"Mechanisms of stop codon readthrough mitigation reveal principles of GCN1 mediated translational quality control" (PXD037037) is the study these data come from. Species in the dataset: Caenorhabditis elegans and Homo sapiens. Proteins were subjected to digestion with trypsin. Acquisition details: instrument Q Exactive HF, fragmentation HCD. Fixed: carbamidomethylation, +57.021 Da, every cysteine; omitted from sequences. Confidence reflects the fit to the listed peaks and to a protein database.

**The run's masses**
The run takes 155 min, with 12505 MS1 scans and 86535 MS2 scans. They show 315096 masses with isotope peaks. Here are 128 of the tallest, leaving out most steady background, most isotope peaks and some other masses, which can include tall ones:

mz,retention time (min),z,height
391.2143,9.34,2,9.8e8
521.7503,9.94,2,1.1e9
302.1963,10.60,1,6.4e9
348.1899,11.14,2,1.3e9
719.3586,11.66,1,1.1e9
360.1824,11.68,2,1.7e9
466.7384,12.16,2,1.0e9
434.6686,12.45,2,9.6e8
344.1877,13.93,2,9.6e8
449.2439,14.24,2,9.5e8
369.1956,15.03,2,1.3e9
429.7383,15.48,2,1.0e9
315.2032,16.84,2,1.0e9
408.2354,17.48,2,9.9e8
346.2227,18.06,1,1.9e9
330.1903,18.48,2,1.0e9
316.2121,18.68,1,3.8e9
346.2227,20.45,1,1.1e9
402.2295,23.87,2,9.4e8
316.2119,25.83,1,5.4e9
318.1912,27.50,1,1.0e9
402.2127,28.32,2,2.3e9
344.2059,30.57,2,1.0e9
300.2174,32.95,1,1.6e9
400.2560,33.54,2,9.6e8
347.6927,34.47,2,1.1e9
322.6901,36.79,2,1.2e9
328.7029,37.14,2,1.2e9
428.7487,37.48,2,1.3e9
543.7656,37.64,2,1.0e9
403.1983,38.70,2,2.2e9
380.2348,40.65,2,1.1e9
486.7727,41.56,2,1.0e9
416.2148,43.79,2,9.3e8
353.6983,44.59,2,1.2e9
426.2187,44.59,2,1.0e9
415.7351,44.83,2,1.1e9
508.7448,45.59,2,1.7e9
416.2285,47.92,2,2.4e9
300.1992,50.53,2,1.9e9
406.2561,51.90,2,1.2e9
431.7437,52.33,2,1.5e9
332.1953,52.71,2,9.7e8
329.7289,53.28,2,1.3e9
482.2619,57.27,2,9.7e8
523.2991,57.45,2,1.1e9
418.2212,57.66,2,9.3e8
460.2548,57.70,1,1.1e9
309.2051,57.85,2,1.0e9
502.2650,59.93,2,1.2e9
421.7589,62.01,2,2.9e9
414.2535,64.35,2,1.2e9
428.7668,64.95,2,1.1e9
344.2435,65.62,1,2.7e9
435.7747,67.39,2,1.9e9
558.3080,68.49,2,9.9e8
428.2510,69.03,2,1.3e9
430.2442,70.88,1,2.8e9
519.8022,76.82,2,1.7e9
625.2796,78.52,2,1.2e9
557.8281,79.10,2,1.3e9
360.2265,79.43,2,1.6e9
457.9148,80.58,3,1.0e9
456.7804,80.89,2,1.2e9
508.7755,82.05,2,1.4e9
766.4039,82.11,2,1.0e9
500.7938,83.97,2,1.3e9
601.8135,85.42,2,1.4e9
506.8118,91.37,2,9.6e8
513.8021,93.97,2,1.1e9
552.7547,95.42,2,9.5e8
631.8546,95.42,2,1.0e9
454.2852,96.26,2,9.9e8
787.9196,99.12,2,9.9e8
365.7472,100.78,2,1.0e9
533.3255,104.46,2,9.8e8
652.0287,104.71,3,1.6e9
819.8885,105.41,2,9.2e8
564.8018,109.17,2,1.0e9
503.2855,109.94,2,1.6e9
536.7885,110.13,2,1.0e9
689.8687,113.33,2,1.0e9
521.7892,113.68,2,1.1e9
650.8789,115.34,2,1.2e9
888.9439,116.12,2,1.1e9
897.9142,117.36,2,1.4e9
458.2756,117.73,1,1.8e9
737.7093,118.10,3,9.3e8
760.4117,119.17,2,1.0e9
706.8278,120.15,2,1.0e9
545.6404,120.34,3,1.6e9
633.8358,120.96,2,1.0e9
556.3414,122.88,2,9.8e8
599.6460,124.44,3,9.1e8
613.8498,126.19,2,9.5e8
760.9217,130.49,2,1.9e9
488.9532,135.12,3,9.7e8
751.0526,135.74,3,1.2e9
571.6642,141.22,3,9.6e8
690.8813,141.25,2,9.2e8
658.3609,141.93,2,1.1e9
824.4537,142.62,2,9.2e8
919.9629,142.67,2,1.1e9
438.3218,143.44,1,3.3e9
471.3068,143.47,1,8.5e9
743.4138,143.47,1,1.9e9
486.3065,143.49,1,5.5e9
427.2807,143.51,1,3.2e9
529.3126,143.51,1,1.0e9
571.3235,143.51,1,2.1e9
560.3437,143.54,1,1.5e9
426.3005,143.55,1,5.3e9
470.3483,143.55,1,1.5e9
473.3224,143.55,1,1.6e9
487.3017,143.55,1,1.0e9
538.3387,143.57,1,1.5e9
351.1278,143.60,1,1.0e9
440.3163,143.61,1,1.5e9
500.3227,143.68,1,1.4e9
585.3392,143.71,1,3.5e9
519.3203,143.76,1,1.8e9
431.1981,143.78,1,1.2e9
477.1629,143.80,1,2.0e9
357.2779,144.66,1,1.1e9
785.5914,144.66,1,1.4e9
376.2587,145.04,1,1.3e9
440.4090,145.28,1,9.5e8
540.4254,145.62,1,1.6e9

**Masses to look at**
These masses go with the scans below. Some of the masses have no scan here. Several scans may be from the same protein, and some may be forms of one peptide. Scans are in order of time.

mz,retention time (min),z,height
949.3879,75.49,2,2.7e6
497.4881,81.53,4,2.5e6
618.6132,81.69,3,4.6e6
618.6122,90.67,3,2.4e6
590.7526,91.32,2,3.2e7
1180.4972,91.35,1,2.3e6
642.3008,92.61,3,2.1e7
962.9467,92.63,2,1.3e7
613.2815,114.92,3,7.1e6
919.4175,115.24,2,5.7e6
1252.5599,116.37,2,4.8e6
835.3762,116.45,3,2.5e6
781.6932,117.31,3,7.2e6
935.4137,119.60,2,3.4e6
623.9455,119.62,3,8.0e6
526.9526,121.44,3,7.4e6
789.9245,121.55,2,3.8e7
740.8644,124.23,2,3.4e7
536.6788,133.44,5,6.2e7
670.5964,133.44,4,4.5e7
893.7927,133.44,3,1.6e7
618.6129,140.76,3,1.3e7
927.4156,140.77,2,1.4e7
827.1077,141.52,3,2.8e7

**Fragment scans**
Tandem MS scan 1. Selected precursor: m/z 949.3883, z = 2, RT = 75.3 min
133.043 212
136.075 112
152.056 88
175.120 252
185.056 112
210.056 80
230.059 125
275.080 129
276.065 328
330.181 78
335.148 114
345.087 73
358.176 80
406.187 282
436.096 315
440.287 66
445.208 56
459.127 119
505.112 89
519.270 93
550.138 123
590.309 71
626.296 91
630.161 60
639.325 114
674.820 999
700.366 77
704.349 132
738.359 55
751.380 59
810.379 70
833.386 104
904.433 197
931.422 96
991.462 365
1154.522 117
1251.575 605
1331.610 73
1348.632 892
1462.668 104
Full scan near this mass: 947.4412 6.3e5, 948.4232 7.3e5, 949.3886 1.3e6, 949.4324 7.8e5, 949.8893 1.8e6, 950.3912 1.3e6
Match: CDCNPPYSAENAIACR
Confidence in the match: very high, 99%
Peak assignments:
133.043 212 a1
136.075 112 Imm-Y
152.056 88 ?
175.120 252 y1
185.056 112 ?
210.056 80 ?
230.059 125 ?
275.080 129 internal-CN
276.065 328 b2
330.181 78 ?
335.148 114 y2
345.087 73 ?
358.176 80 internal-PPY
406.187 282 y3
436.096 315 b3
440.287 66 ?
445.208 56 internal-PPYS
459.127 119 ?
505.112 89 ?
519.270 93 y4
550.138 123 b4
590.309 71 y5
626.296 91 y11++
630.161 60 b5-NH3
639.325 114 ?
674.820 999 y12++
700.366 77 ?
704.349 132 y6
738.359 55 ?
751.380 59 ?
810.379 70 ?
833.386 104 y7
904.433 197 y8
931.422 96 ?
991.462 365 y9
1154.522 117 y10
1251.575 605 y11
1331.610 73 y12-NH3
1348.632 892 y12
1462.668 104 y13

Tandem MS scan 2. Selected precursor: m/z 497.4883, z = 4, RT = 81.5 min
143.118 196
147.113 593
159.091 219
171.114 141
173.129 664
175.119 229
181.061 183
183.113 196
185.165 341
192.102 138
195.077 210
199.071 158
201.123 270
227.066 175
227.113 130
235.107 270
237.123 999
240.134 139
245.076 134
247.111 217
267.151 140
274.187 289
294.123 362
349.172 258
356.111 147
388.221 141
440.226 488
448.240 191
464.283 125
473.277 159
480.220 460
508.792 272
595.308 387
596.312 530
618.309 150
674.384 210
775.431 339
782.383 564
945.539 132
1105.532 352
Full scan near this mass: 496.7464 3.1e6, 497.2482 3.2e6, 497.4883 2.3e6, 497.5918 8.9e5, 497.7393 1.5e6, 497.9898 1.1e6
Match: unassigned

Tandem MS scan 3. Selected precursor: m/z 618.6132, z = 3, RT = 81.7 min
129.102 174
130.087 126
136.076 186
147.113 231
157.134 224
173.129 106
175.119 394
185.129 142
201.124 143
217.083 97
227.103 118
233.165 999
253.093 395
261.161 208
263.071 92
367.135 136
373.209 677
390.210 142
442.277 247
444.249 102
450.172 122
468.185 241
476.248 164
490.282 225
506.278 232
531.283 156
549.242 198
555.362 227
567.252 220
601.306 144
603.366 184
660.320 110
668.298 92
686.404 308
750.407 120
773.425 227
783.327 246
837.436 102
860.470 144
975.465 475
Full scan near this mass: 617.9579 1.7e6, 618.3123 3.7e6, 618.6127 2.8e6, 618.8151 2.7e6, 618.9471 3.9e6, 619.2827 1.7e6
Match: DHNTVTDM[Oxidation]SSM[Oxidation]IALMR
Confidence in the match: high, 95%
Peak assignments:
129.102 174 ?
130.087 126 ?
136.076 186 ?
147.113 231 ?
157.134 224 ?
173.129 106 ?
175.119 394 y1
185.129 142 ?
201.124 143 ?
217.083 97 ?
227.103 118 ?
233.165 999 ?
253.093 395 b2
261.161 208 ?
263.071 92 ?
367.135 136 b3
373.209 677 ?
390.210 142 ?
442.277 247 ?
444.249 102 ?
450.172 122 b4-H2O
468.185 241 b4
476.248 164 ?
490.282 225 y4
506.278 232 ?
531.283 156 ?
549.242 198 b5-H2O
555.362 227 ?
567.252 220 b5
601.306 144 ?
603.366 184 y5
660.320 110 ?
668.298 92 b6
686.404 308 y6-CH4SO
750.407 120 y6
773.425 227 ?
783.327 246 b7
837.436 102 y7
860.470 144 y8-CH4SO
975.465 475 ?

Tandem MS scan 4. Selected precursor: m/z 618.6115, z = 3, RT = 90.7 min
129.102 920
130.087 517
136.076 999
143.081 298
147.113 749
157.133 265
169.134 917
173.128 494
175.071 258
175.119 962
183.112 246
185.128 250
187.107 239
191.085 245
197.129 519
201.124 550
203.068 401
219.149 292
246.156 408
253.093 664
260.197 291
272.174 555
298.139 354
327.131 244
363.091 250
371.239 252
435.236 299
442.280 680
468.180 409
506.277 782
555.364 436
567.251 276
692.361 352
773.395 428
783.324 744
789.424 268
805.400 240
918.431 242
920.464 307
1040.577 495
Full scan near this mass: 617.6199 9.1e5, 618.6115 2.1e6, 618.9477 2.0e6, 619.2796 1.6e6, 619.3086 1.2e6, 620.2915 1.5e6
The same precursor as scan 3, but 9 min later. A modification may sit on another residue here, which would move the fragments between the two sites. Recurring here: that scan's b2, b4, b5, b7 and y1.
Match: DHNTVTDMSSM[Oxidation]IALM[Oxidation]R
Confidence in the match: low, 60%
Other possibilities: DHNTVTDM[Oxidation]SSMIALM[Oxidation]R (very low, 25%)
The peaks do not settle the modification site.
Peak assignments (best match):
129.102 920 ?
130.087 517 ?
136.076 999 ?
143.081 298 ?
147.113 749 ?
157.133 265 ?
169.134 917 ?
173.128 494 ?
175.071 258 ?
175.119 962 y1
183.112 246 ?
185.128 250 ?
187.107 239 ?
191.085 245 ?
197.129 519 ?
201.124 550 ?
203.068 401 ?
219.149 292 ?
246.156 408 ?
253.093 664 b2
260.197 291 ?
272.174 555 ?
298.139 354 ?
327.131 244 ?
363.091 250 ?
371.239 252 y3-CH4SO
435.236 299 y3
442.280 680 y4-CH4SO
468.180 409 b4
506.277 782 y4
555.364 436 y5-CH4SO
567.251 276 b5
692.361 352 ?
773.395 428 ?
783.324 744 b7
789.424 268 y7-CH4SO
805.400 240 ?
918.431 242 ?
920.464 307 ?
1040.577 495 ?

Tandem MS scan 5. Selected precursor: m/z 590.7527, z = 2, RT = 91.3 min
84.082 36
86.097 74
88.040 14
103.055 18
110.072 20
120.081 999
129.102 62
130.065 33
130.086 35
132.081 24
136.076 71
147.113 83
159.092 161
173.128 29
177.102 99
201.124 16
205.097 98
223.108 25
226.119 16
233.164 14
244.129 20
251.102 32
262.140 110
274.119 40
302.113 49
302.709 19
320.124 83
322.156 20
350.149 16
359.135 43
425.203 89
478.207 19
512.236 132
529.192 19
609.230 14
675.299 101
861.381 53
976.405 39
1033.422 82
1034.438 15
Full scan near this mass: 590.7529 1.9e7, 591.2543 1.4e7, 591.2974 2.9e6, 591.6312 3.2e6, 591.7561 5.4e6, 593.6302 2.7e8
Match: FGDWYSYDK
Confidence in the match: very high, 99%
Peak assignments:
84.082 36 Imm-K-NH3
86.097 74 ?
88.040 14 Imm-D
103.055 18 ?
110.072 20 ?
120.081 999 Imm-F
129.102 62 y1-H2O
130.065 33 ?
130.086 35 y1-NH3
132.081 24 ?
136.076 71 Imm-Y
147.113 83 y1
159.092 161 Imm-W
173.128 29 ?
177.102 99 a2
201.124 16 ?
205.097 98 b2
223.108 25 internal-YS-CO
226.119 16 ?
233.164 14 ?
244.129 20 y2-H2O
251.102 32 internal-YS
262.140 110 y2
274.119 40 ?
302.113 49 b3-H2O
302.709 19 ?
320.124 83 b3
322.156 20 internal-WY-CO
350.149 16 internal-WY
359.135 43 internal-GDW
425.203 89 y3
478.207 19 ?
512.236 132 y4
529.192 19 internal-YSYD
609.230 14 ?
675.299 101 y5
861.381 53 y6
976.405 39 y7
1033.422 82 y8
1034.438 15 ?

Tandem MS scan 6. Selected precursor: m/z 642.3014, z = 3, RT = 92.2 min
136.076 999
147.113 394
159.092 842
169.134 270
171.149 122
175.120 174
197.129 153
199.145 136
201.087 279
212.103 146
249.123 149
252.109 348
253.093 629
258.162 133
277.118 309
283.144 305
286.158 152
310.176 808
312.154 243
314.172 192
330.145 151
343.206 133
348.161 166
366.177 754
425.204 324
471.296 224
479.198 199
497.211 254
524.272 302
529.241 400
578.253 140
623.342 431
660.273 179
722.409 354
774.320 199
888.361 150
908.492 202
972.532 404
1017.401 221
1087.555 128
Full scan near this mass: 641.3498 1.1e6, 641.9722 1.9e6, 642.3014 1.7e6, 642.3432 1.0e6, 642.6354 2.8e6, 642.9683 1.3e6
Match: HNSGTYNNEWVVVDYK
Confidence in the match: very high, 99%
Peak assignments:
136.076 999 Imm-Y
147.113 394 y1
159.092 842 Imm-W
169.134 270 ?
171.149 122 internal-VV-CO
175.120 174 ?
197.129 153 ?
199.145 136 internal-VV
201.087 279 ?
212.103 146 ?
249.123 149 ?
252.109 348 b2
253.093 629 ?
258.162 133 internal-WV-CO
277.118 309 ?
283.144 305 ?
286.158 152 internal-WV
310.176 808 y2
312.154 243 ?
314.172 192 internal-VVD
330.145 151 ?
343.206 133 ?
348.161 166 ?
366.177 754 ?
425.204 324 y3
471.296 224 ?
479.198 199 b5-H2O
497.211 254 b5
524.272 302 y4
529.241 400 internal-NEWV
578.253 140 ?
623.342 431 y5
660.273 179 b6
722.409 354 y6
774.320 199 b7
888.361 150 b8
908.492 202 y7
972.532 404 ?
1017.401 221 b9
1087.555 128 ?

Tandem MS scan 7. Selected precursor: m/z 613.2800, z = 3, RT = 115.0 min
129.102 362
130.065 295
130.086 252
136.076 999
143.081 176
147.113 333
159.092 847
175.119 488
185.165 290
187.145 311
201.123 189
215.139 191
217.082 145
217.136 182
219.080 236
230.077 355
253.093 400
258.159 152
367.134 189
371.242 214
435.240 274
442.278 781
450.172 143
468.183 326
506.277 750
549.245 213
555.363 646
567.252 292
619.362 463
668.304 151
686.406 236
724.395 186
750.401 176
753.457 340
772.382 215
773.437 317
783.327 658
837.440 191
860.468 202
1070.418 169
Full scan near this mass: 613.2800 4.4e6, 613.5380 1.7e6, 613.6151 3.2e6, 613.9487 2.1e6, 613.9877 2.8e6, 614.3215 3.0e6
Against scan 3, this peptide measures about 16.00 Da lighter. Recurring here: scan 3's b3, b4, b5, b6, b7, y1, y6 and y7.
Match: DHNTVTDMSSMIALM[Oxidation]R
Confidence in the match: very high, 99%
Peak assignments:
129.102 362 ?
130.065 295 ?
130.086 252 ?
136.076 999 ?
143.081 176 ?
147.113 333 ?
159.092 847 ?
175.119 488 y1
185.165 290 ?
187.145 311 ?
201.123 189 ?
215.139 191 ?
217.082 145 ?
217.136 182 ?
219.080 236 ?
230.077 355 ?
253.093 400 b2
258.159 152 ?
367.134 189 b3
371.242 214 y3-CH4SO
435.240 274 y3
442.278 781 y4-CH4SO
450.172 143 b4-H2O
468.183 326 b4
506.277 750 y4
549.245 213 b5-H2O
555.363 646 y5-CH4SO
567.252 292 b5
619.362 463 y5
668.304 151 b6
686.406 236 y6-CH4SO
724.395 186 ?
750.401 176 y6
753.457 340 ?
772.382 215 ?
773.437 317 y7-CH4SO
783.327 658 b7
837.440 191 y7
860.468 202 y8-CH4SO
1070.418 169 b10-H2O

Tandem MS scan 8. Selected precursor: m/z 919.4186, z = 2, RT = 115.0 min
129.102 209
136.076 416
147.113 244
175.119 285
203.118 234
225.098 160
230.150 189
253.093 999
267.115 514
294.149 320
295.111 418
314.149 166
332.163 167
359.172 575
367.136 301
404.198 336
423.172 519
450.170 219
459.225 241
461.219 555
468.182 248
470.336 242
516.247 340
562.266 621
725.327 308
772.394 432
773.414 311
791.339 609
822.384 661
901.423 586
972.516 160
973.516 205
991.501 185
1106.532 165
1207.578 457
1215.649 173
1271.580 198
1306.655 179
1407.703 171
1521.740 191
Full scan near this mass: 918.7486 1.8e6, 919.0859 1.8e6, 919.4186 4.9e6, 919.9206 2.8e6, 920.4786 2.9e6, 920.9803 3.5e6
Same neutral mass as scan 7, in a different charge state and at about the same time. A modification may sit on another residue here, which would move the fragments between the two sites. Shared peaks include scan 7's b2, b3, b4 and y1.
Match: DHNTVTDM[Oxidation]SSMIALMR
Confidence in the match: low, 60%
Other possibilities: DHNTVTDMSSM[Oxidation]IALMR (very low, 20%); DHNTVTDMSSMIALM[Oxidation]R (very low, 10%)
The peaks do not settle the modification site.
Peak assignments (best match):
129.102 209 ?
136.076 416 ?
147.113 244 ?
175.119 285 y1
203.118 234 ?
225.098 160 a2
230.150 189 ?
253.093 999 b2
267.115 514 ?
294.149 320 ?
295.111 418 ?
314.149 166 ?
332.163 167 ?
359.172 575 ?
367.136 301 b3
404.198 336 ?
423.172 519 ?
450.170 219 b4-H2O
459.225 241 ?
461.219 555 ?
468.182 248 b4
470.336 242 ?
516.247 340 ?
562.266 621 ?
725.327 308 ?
772.394 432 ?
773.414 311 ?
791.339 609 ?
822.384 661 ?
901.423 586 ?
972.516 160 ?
973.516 205 ?
991.501 185 y9-CH4SO
1106.532 165 y10-CH4SO
1207.578 457 y11-CH4SO
1215.649 173 ?
1271.580 198 y11
1306.655 179 y12-CH4SO
1407.703 171 y13-CH4SO
1521.740 191 y14-CH4SO

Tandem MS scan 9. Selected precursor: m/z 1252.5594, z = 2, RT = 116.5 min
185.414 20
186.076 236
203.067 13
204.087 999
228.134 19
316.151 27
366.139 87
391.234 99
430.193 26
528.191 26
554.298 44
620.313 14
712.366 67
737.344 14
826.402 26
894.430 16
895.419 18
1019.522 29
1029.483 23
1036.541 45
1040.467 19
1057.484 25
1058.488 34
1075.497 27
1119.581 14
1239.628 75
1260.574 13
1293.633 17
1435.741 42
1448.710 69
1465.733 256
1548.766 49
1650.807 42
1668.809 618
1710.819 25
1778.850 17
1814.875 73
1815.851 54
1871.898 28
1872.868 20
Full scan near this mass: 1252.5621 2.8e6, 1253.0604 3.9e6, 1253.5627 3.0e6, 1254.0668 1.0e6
Match: SDLNPLN[Glycan:HexNAc2Hex3Fuc1]GTYPFK
Confidence in the match: high, 90%
Peak assignments:
185.414 20 ?
186.076 236 oxonium HexNAc-H2O
203.067 13 b2
204.087 999 oxonium HexNAc
228.134 19 internal-LN
316.151 27 b3
366.139 87 oxonium HexHexNAc
391.234 99 y3
430.193 26 b4
528.191 26 oxonium Hex2HexNAc
554.298 44 y4
620.313 14 ?
712.366 67 y6
737.344 14 b7-NH3
826.402 26 y7
894.430 16 b9-H2O
895.419 18 b9-NH3
1019.522 29 y9-NH3
1029.483 23 ?
1036.541 45 y9
1040.467 19 ?
1057.484 25 ?
1058.488 34 b10-NH3
1075.497 27 b10
1119.581 14 ?
1239.628 75 ?
1260.574 13 ?
1293.633 17 ?
1435.741 42 ?
1448.710 69 ?
1465.733 256 Y0
1548.766 49 ?
1650.807 42 ?
1668.809 618 Y1
1710.819 25 ?
1778.850 17 ?
1814.875 73 Y1+Fuc
1815.851 54 ?
1871.898 28 Y2
1872.868 20 ?

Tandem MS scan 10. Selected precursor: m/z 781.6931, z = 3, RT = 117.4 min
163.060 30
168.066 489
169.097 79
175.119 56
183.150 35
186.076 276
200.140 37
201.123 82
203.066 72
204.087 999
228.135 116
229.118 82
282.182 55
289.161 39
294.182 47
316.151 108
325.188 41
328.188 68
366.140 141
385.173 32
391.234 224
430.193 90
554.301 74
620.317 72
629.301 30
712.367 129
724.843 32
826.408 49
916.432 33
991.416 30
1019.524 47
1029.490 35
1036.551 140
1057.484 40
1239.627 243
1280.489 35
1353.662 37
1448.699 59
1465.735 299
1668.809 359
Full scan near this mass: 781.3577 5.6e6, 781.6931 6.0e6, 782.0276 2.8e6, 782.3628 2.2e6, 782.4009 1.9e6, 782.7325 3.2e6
Match: SDLNPLNGTYPFK with an N-glycan of about 876 Da, composition not settled, taking the precursor as the M+1 isotope peak
Confidence in the match: high, 90%
Peak assignments:
163.060 30 ?
168.066 489 oxonium HexNAc-2H2O
169.097 79 ?
175.119 56 ?
183.150 35 ?
186.076 276 oxonium HexNAc-H2O
200.140 37 internal-LN-CO
201.123 82 internal-DL-CO
203.066 72 b2
204.087 999 oxonium HexNAc
228.135 116 internal-LN
229.118 82 internal-DL
282.182 55 ?
289.161 39 ?
294.182 47 y2
316.151 108 b3
325.188 41 internal-LNP
328.188 68 ?
366.140 141 oxonium HexHexNAc
385.173 32 ?
391.234 224 y3
430.193 90 b4
554.301 74 y4
620.317 72 ?
629.301 30 ?
712.367 129 y6
724.843 32 ?
826.408 49 y7
916.432 33 ?
991.416 30 ?
1019.524 47 y9-NH3
1029.490 35 ?
1036.551 140 y9
1057.484 40 ?
1239.627 243 ?
1280.489 35 ?
1353.662 37 ?
1448.699 59 ?
1465.735 299 Y0
1668.809 359 Y1

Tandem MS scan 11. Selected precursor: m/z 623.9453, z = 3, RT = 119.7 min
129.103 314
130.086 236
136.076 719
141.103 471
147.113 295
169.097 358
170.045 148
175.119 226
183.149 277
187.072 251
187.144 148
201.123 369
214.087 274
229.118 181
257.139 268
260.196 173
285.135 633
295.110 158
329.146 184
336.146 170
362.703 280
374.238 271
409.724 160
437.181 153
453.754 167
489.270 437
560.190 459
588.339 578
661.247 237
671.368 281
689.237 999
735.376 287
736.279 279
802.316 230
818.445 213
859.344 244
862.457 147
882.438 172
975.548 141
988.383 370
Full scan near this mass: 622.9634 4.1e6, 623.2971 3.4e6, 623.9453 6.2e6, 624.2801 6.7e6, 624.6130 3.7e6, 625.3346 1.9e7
Match: HFCDELGEFM[Oxidation]VDNLK
Confidence in the match: very high, 99%
Peak assignments:
129.103 314 y1-H2O
130.086 236 y1-NH3
136.076 719 ?
141.103 471 ?
147.113 295 y1
169.097 358 ?
170.045 148 ?
175.119 226 ?
183.149 277 ?
187.072 251 internal-GE
187.144 148 ?
201.123 369 ?
214.087 274 ?
229.118 181 ?
257.139 268 a2
260.196 173 y2
285.135 633 b2
295.110 158 internal-FM[Oxidation]
329.146 184 internal-VDN
336.146 170 ?
362.703 280 ?
374.238 271 y3
409.724 160 ?
437.181 153 ?
453.754 167 ?
489.270 437 y4
560.190 459 b4
588.339 578 y5
661.247 237 ?
671.368 281 y6-CH4SO
689.237 999 b5
735.376 287 y6
736.279 279 ?
802.316 230 b6
818.445 213 y7-CH4SO
859.344 244 b7
862.457 147 ?
882.438 172 y7
975.548 141 ?
988.383 370 b8

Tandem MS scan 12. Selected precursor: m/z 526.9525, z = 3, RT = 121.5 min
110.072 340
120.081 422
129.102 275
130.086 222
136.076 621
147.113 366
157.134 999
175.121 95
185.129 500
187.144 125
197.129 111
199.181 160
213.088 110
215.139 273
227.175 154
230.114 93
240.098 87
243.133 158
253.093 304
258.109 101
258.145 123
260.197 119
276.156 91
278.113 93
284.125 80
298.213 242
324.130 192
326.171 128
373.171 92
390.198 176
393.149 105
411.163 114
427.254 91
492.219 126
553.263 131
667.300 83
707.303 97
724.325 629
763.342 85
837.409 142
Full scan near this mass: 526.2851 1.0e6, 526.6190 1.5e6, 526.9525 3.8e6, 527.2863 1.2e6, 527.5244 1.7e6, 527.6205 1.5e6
Match: LAILETTIGNYNEK
Confidence in the match: very high, 99%
Peak assignments:
110.072 340 ?
120.081 422 ?
129.102 275 y1-H2O
130.086 222 y1-NH3
136.076 621 Imm-Y
147.113 366 y1
157.134 999 a2
175.121 95 ?
185.129 500 b2
187.144 125 internal-TI-CO
197.129 111 internal-TI-H2O
199.181 160 internal-IL-CO
213.088 110 ?
215.139 273 internal-TI
227.175 154 internal-IL
230.114 93 ?
240.098 87 ?
243.133 158 internal-LE
253.093 304 ?
258.109 101 ?
258.145 123 y2-H2O
260.197 119 ?
276.156 91 y2
278.113 93 internal-NY
284.125 80 ?
298.213 242 b3
324.130 192 ?
326.171 128 ?
373.171 92 y3-NH3
390.198 176 y3
393.149 105 ?
411.163 114 ?
427.254 91 internal-AILE
492.219 126 ?
553.263 131 y4
667.300 83 y5
707.303 97 y6-NH3
724.325 629 y6
763.342 85 ?
837.409 142 y7

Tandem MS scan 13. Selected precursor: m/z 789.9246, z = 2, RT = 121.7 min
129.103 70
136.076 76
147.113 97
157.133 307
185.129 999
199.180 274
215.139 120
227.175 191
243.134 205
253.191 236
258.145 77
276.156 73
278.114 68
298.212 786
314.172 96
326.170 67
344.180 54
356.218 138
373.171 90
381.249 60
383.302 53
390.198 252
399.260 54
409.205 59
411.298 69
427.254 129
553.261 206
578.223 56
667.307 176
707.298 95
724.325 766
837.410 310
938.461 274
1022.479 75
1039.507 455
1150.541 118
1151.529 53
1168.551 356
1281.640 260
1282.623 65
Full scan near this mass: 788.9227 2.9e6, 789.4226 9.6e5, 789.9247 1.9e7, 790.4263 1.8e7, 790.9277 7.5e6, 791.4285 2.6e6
Same neutral mass as scan 12, at another charge and at about the same time. Recurring here: that scan's b3, y1, y2, y3, y4, y5, y6 and y7.
Match: LAILETTIGNYNEK
Confidence in the match: very high, 99%
Peak assignments:
129.103 70 y1-H2O
136.076 76 Imm-Y
147.113 97 y1
157.133 307 a2
185.129 999 b2
199.180 274 internal-IL-CO
215.139 120 internal-TI
227.175 191 internal-IL
243.134 205 internal-LE
253.191 236 ?
258.145 77 y2-H2O
276.156 73 y2
278.114 68 internal-NY
298.212 786 b3
314.172 96 ?
326.170 67 internal-LET-H2O
344.180 54 internal-LET
356.218 138 internal-ILE
373.171 90 y3-NH3
381.249 60 ?
383.302 53 a4
390.198 252 y3
399.260 54 ?
409.205 59 ?
411.298 69 b4
427.254 129 internal-AILE
553.261 206 y4
578.223 56 ?
667.307 176 y5
707.298 95 y6-NH3
724.325 766 y6
837.410 310 y7
938.461 274 y8
1022.479 75 y9-NH3
1039.507 455 y9
1150.541 118 y10-H2O
1151.529 53 y10-NH3
1168.551 356 y10
1281.640 260 y11
1282.623 65 ?

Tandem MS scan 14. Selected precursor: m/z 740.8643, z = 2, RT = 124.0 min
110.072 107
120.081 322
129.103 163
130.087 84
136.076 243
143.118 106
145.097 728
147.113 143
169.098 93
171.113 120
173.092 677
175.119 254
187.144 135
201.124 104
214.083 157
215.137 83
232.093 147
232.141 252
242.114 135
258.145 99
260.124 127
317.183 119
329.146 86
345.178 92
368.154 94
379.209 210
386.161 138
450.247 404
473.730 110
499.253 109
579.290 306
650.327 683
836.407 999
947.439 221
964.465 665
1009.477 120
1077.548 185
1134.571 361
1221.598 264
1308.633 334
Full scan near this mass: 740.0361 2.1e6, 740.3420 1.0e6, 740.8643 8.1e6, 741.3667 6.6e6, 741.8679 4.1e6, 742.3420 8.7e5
Match: TASSGLQWAEAFGR
Confidence in the match: very high, 99%
Peak assignments:
110.072 107 ?
120.081 322 Imm-F
129.103 163 ?
130.087 84 ?
136.076 243 ?
143.118 106 internal-GL-CO
145.097 728 a2
147.113 143 ?
169.098 93 ?
171.113 120 internal-GL
173.092 677 b2
175.119 254 y1
187.144 135 ?
201.124 104 ?
214.083 157 internal-SSG-H2O
215.137 83 ?
232.093 147 internal-SSG
232.141 252 y2
242.114 135 b3-H2O
258.145 99 internal-SGL
260.124 127 b3
317.183 119 ?
329.146 86 b4-H2O
345.178 92 internal-SSGL
368.154 94 ?
379.209 210 y3
386.161 138 ?
450.247 404 y4
473.730 110 y8-H2O++
499.253 109 b6-H2O
579.290 306 y5
650.327 683 y6
836.407 999 y7
947.439 221 y8-NH3
964.465 665 y8
1009.477 120 ?
1077.548 185 y9
1134.571 361 y10
1221.598 264 y11
1308.633 334 y12

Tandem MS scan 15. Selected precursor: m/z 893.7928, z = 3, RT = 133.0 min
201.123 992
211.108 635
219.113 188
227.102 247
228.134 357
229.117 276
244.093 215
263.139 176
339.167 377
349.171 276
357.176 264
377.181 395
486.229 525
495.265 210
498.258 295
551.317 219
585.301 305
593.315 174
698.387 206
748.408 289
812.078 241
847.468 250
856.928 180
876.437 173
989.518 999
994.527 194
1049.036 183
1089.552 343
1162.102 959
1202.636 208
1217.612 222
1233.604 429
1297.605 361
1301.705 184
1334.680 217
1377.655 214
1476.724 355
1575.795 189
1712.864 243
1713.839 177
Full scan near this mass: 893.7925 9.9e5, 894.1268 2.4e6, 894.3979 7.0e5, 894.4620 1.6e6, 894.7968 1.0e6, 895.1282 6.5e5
Match: EVQPETGIIHVVEQMPGHIVHSDK
Confidence in the match: very high, 99%
Peak assignments:
201.123 992 a2
211.108 635 b2-H2O
219.113 188 ?
227.102 247 internal-PE
228.134 357 internal-VQ
229.117 276 b2
244.093 215 ?
263.139 176 ?
339.167 377 b3-H2O
349.171 276 y3
357.176 264 b3
377.181 395 ?
486.229 525 y4
495.265 210 y9++
498.258 295 internal-PETGI
551.317 219 ?
585.301 305 y5
593.315 174 b11-H2O++
698.387 206 y6
748.408 289 ?
812.078 241 ?
847.468 250 ?
856.928 180 y15++
876.437 173 ?
989.518 999 y9
994.527 194 ?
1049.036 183 y19++
1089.552 343 ?
1162.102 959 y21++
1202.636 208 ?
1217.612 222 y22-NH3++
1233.604 429 ?
1297.605 361 ?
1301.705 184 ?
1334.680 217 ?
1377.655 214 y12
1476.724 355 y13
1575.795 189 y14
1712.864 243 y15
1713.839 177 ?

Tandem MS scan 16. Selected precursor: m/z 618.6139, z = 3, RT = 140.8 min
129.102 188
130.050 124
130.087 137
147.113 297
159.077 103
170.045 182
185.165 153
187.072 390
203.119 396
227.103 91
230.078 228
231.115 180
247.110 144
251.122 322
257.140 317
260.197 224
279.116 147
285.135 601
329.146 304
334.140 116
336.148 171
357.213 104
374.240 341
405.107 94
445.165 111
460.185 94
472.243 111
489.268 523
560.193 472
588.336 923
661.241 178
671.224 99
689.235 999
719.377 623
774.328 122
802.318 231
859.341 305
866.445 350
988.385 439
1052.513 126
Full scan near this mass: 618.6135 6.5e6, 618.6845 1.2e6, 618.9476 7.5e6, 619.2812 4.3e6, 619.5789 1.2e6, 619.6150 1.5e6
Against scan 11, the neutral mass is about 15.99 Da lighter. The peaks in common include that scan's b6, b7, b8, y1, y2, y3, y4 and y5. Shifted by that mass: that scan's y6 to 719.38, y7 to 866.45.
Match: HFCDELGEFMVDNLK
Confidence in the match: very high, 99%
Peak assignments:
129.102 188 y1-H2O
130.050 124 ?
130.087 137 y1-NH3
147.113 297 y1
159.077 103 internal-GE-CO
170.045 182 ?
185.165 153 ?
187.072 390 internal-GE
203.119 396 ?
227.103 91 ?
230.078 228 internal-DN
231.115 180 internal-MV
247.110 144 ?
251.122 322 internal-FM-CO
257.140 317 a2
260.197 224 y2
279.116 147 internal-FM
285.135 601 b2
329.146 304 internal-VDN
334.140 116 internal-GEF
336.148 171 ?
357.213 104 y3-NH3
374.240 341 y3
405.107 94 internal-CDE
445.165 111 b3
460.185 94 internal-MVDN
472.243 111 y4-NH3
489.268 523 y4
560.193 472 b4
588.336 923 y5
661.241 178 a5
671.224 99 b5-H2O
689.235 999 b5
719.377 623 y6
774.328 122 a6
802.318 231 b6
859.341 305 b7
866.445 350 y7
988.385 439 b8
1052.513 126 y9

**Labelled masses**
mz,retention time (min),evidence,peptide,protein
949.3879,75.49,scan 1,CDCNPPYSAENAIACR,Y37D8A.2
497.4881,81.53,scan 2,no label,-
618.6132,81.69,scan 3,DHNTVTDM[Oxidation]SSM[Oxidation]IALMR,Y37D8A.2
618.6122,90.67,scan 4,DHNTVTDMSSM[Oxidation]IALM[Oxidation]R (site uncertain),Y37D8A.2
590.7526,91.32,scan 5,FGDWYSYDK,Y37D8A.2
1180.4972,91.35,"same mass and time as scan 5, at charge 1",FGDWYSYDK,Y37D8A.2
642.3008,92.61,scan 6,HNSGTYNNEWVVVDYK,Y37D8A.2
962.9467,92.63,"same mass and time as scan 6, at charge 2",HNSGTYNNEWVVVDYK,Y37D8A.2
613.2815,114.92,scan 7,DHNTVTDMSSMIALM[Oxidation]R,Y37D8A.2
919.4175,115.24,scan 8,DHNTVTDM[Oxidation]SSMIALMR (site uncertain),Y37D8A.2
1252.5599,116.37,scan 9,SDLNPLN[Glycan:HexNAc2Hex3Fuc1]GTYPFK,Y37D8A.2
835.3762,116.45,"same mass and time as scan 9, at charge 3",SDLNPLN[Glycan:HexNAc2Hex3Fuc1]GTYPFK,Y37D8A.2
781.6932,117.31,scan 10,"SDLNPLNGTYPFK with an N-glycan of about 876 Da, composition not settled, taking the precursor as the M+1 isotope peak",Y37D8A.2
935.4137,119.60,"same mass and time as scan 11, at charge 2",HFCDELGEFM[Oxidation]VDNLK,Y37D8A.2
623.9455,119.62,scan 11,HFCDELGEFM[Oxidation]VDNLK,Y37D8A.2
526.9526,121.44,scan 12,LAILETTIGNYNEK,Y37D8A.2
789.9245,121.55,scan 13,LAILETTIGNYNEK,Y37D8A.2
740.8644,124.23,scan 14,TASSGLQWAEAFGR,Y37D8A.2
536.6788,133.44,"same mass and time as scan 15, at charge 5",EVQPETGIIHVVEQMPGHIVHSDK,Y37D8A.2
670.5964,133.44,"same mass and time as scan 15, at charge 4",EVQPETGIIHVVEQMPGHIVHSDK,Y37D8A.2
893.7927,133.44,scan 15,EVQPETGIIHVVEQMPGHIVHSDK,Y37D8A.2
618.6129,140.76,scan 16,HFCDELGEFMVDNLK,Y37D8A.2
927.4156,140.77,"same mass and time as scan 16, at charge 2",HFCDELGEFMVDNLK,Y37D8A.2
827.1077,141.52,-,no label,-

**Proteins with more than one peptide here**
- Scans 1, 3, 4, 5, 6, 7, 8, 9, 10, 11, 12, 13, 14, 15 and 16: 9 peptides of Putative phospholipase B-like 1 (Y37D8A.2, Q9XWV2). These scans cover residues 116-130, 278-291, 313-342, 349-372, 406-414, 424-439 and 451-479 of its 571 residues.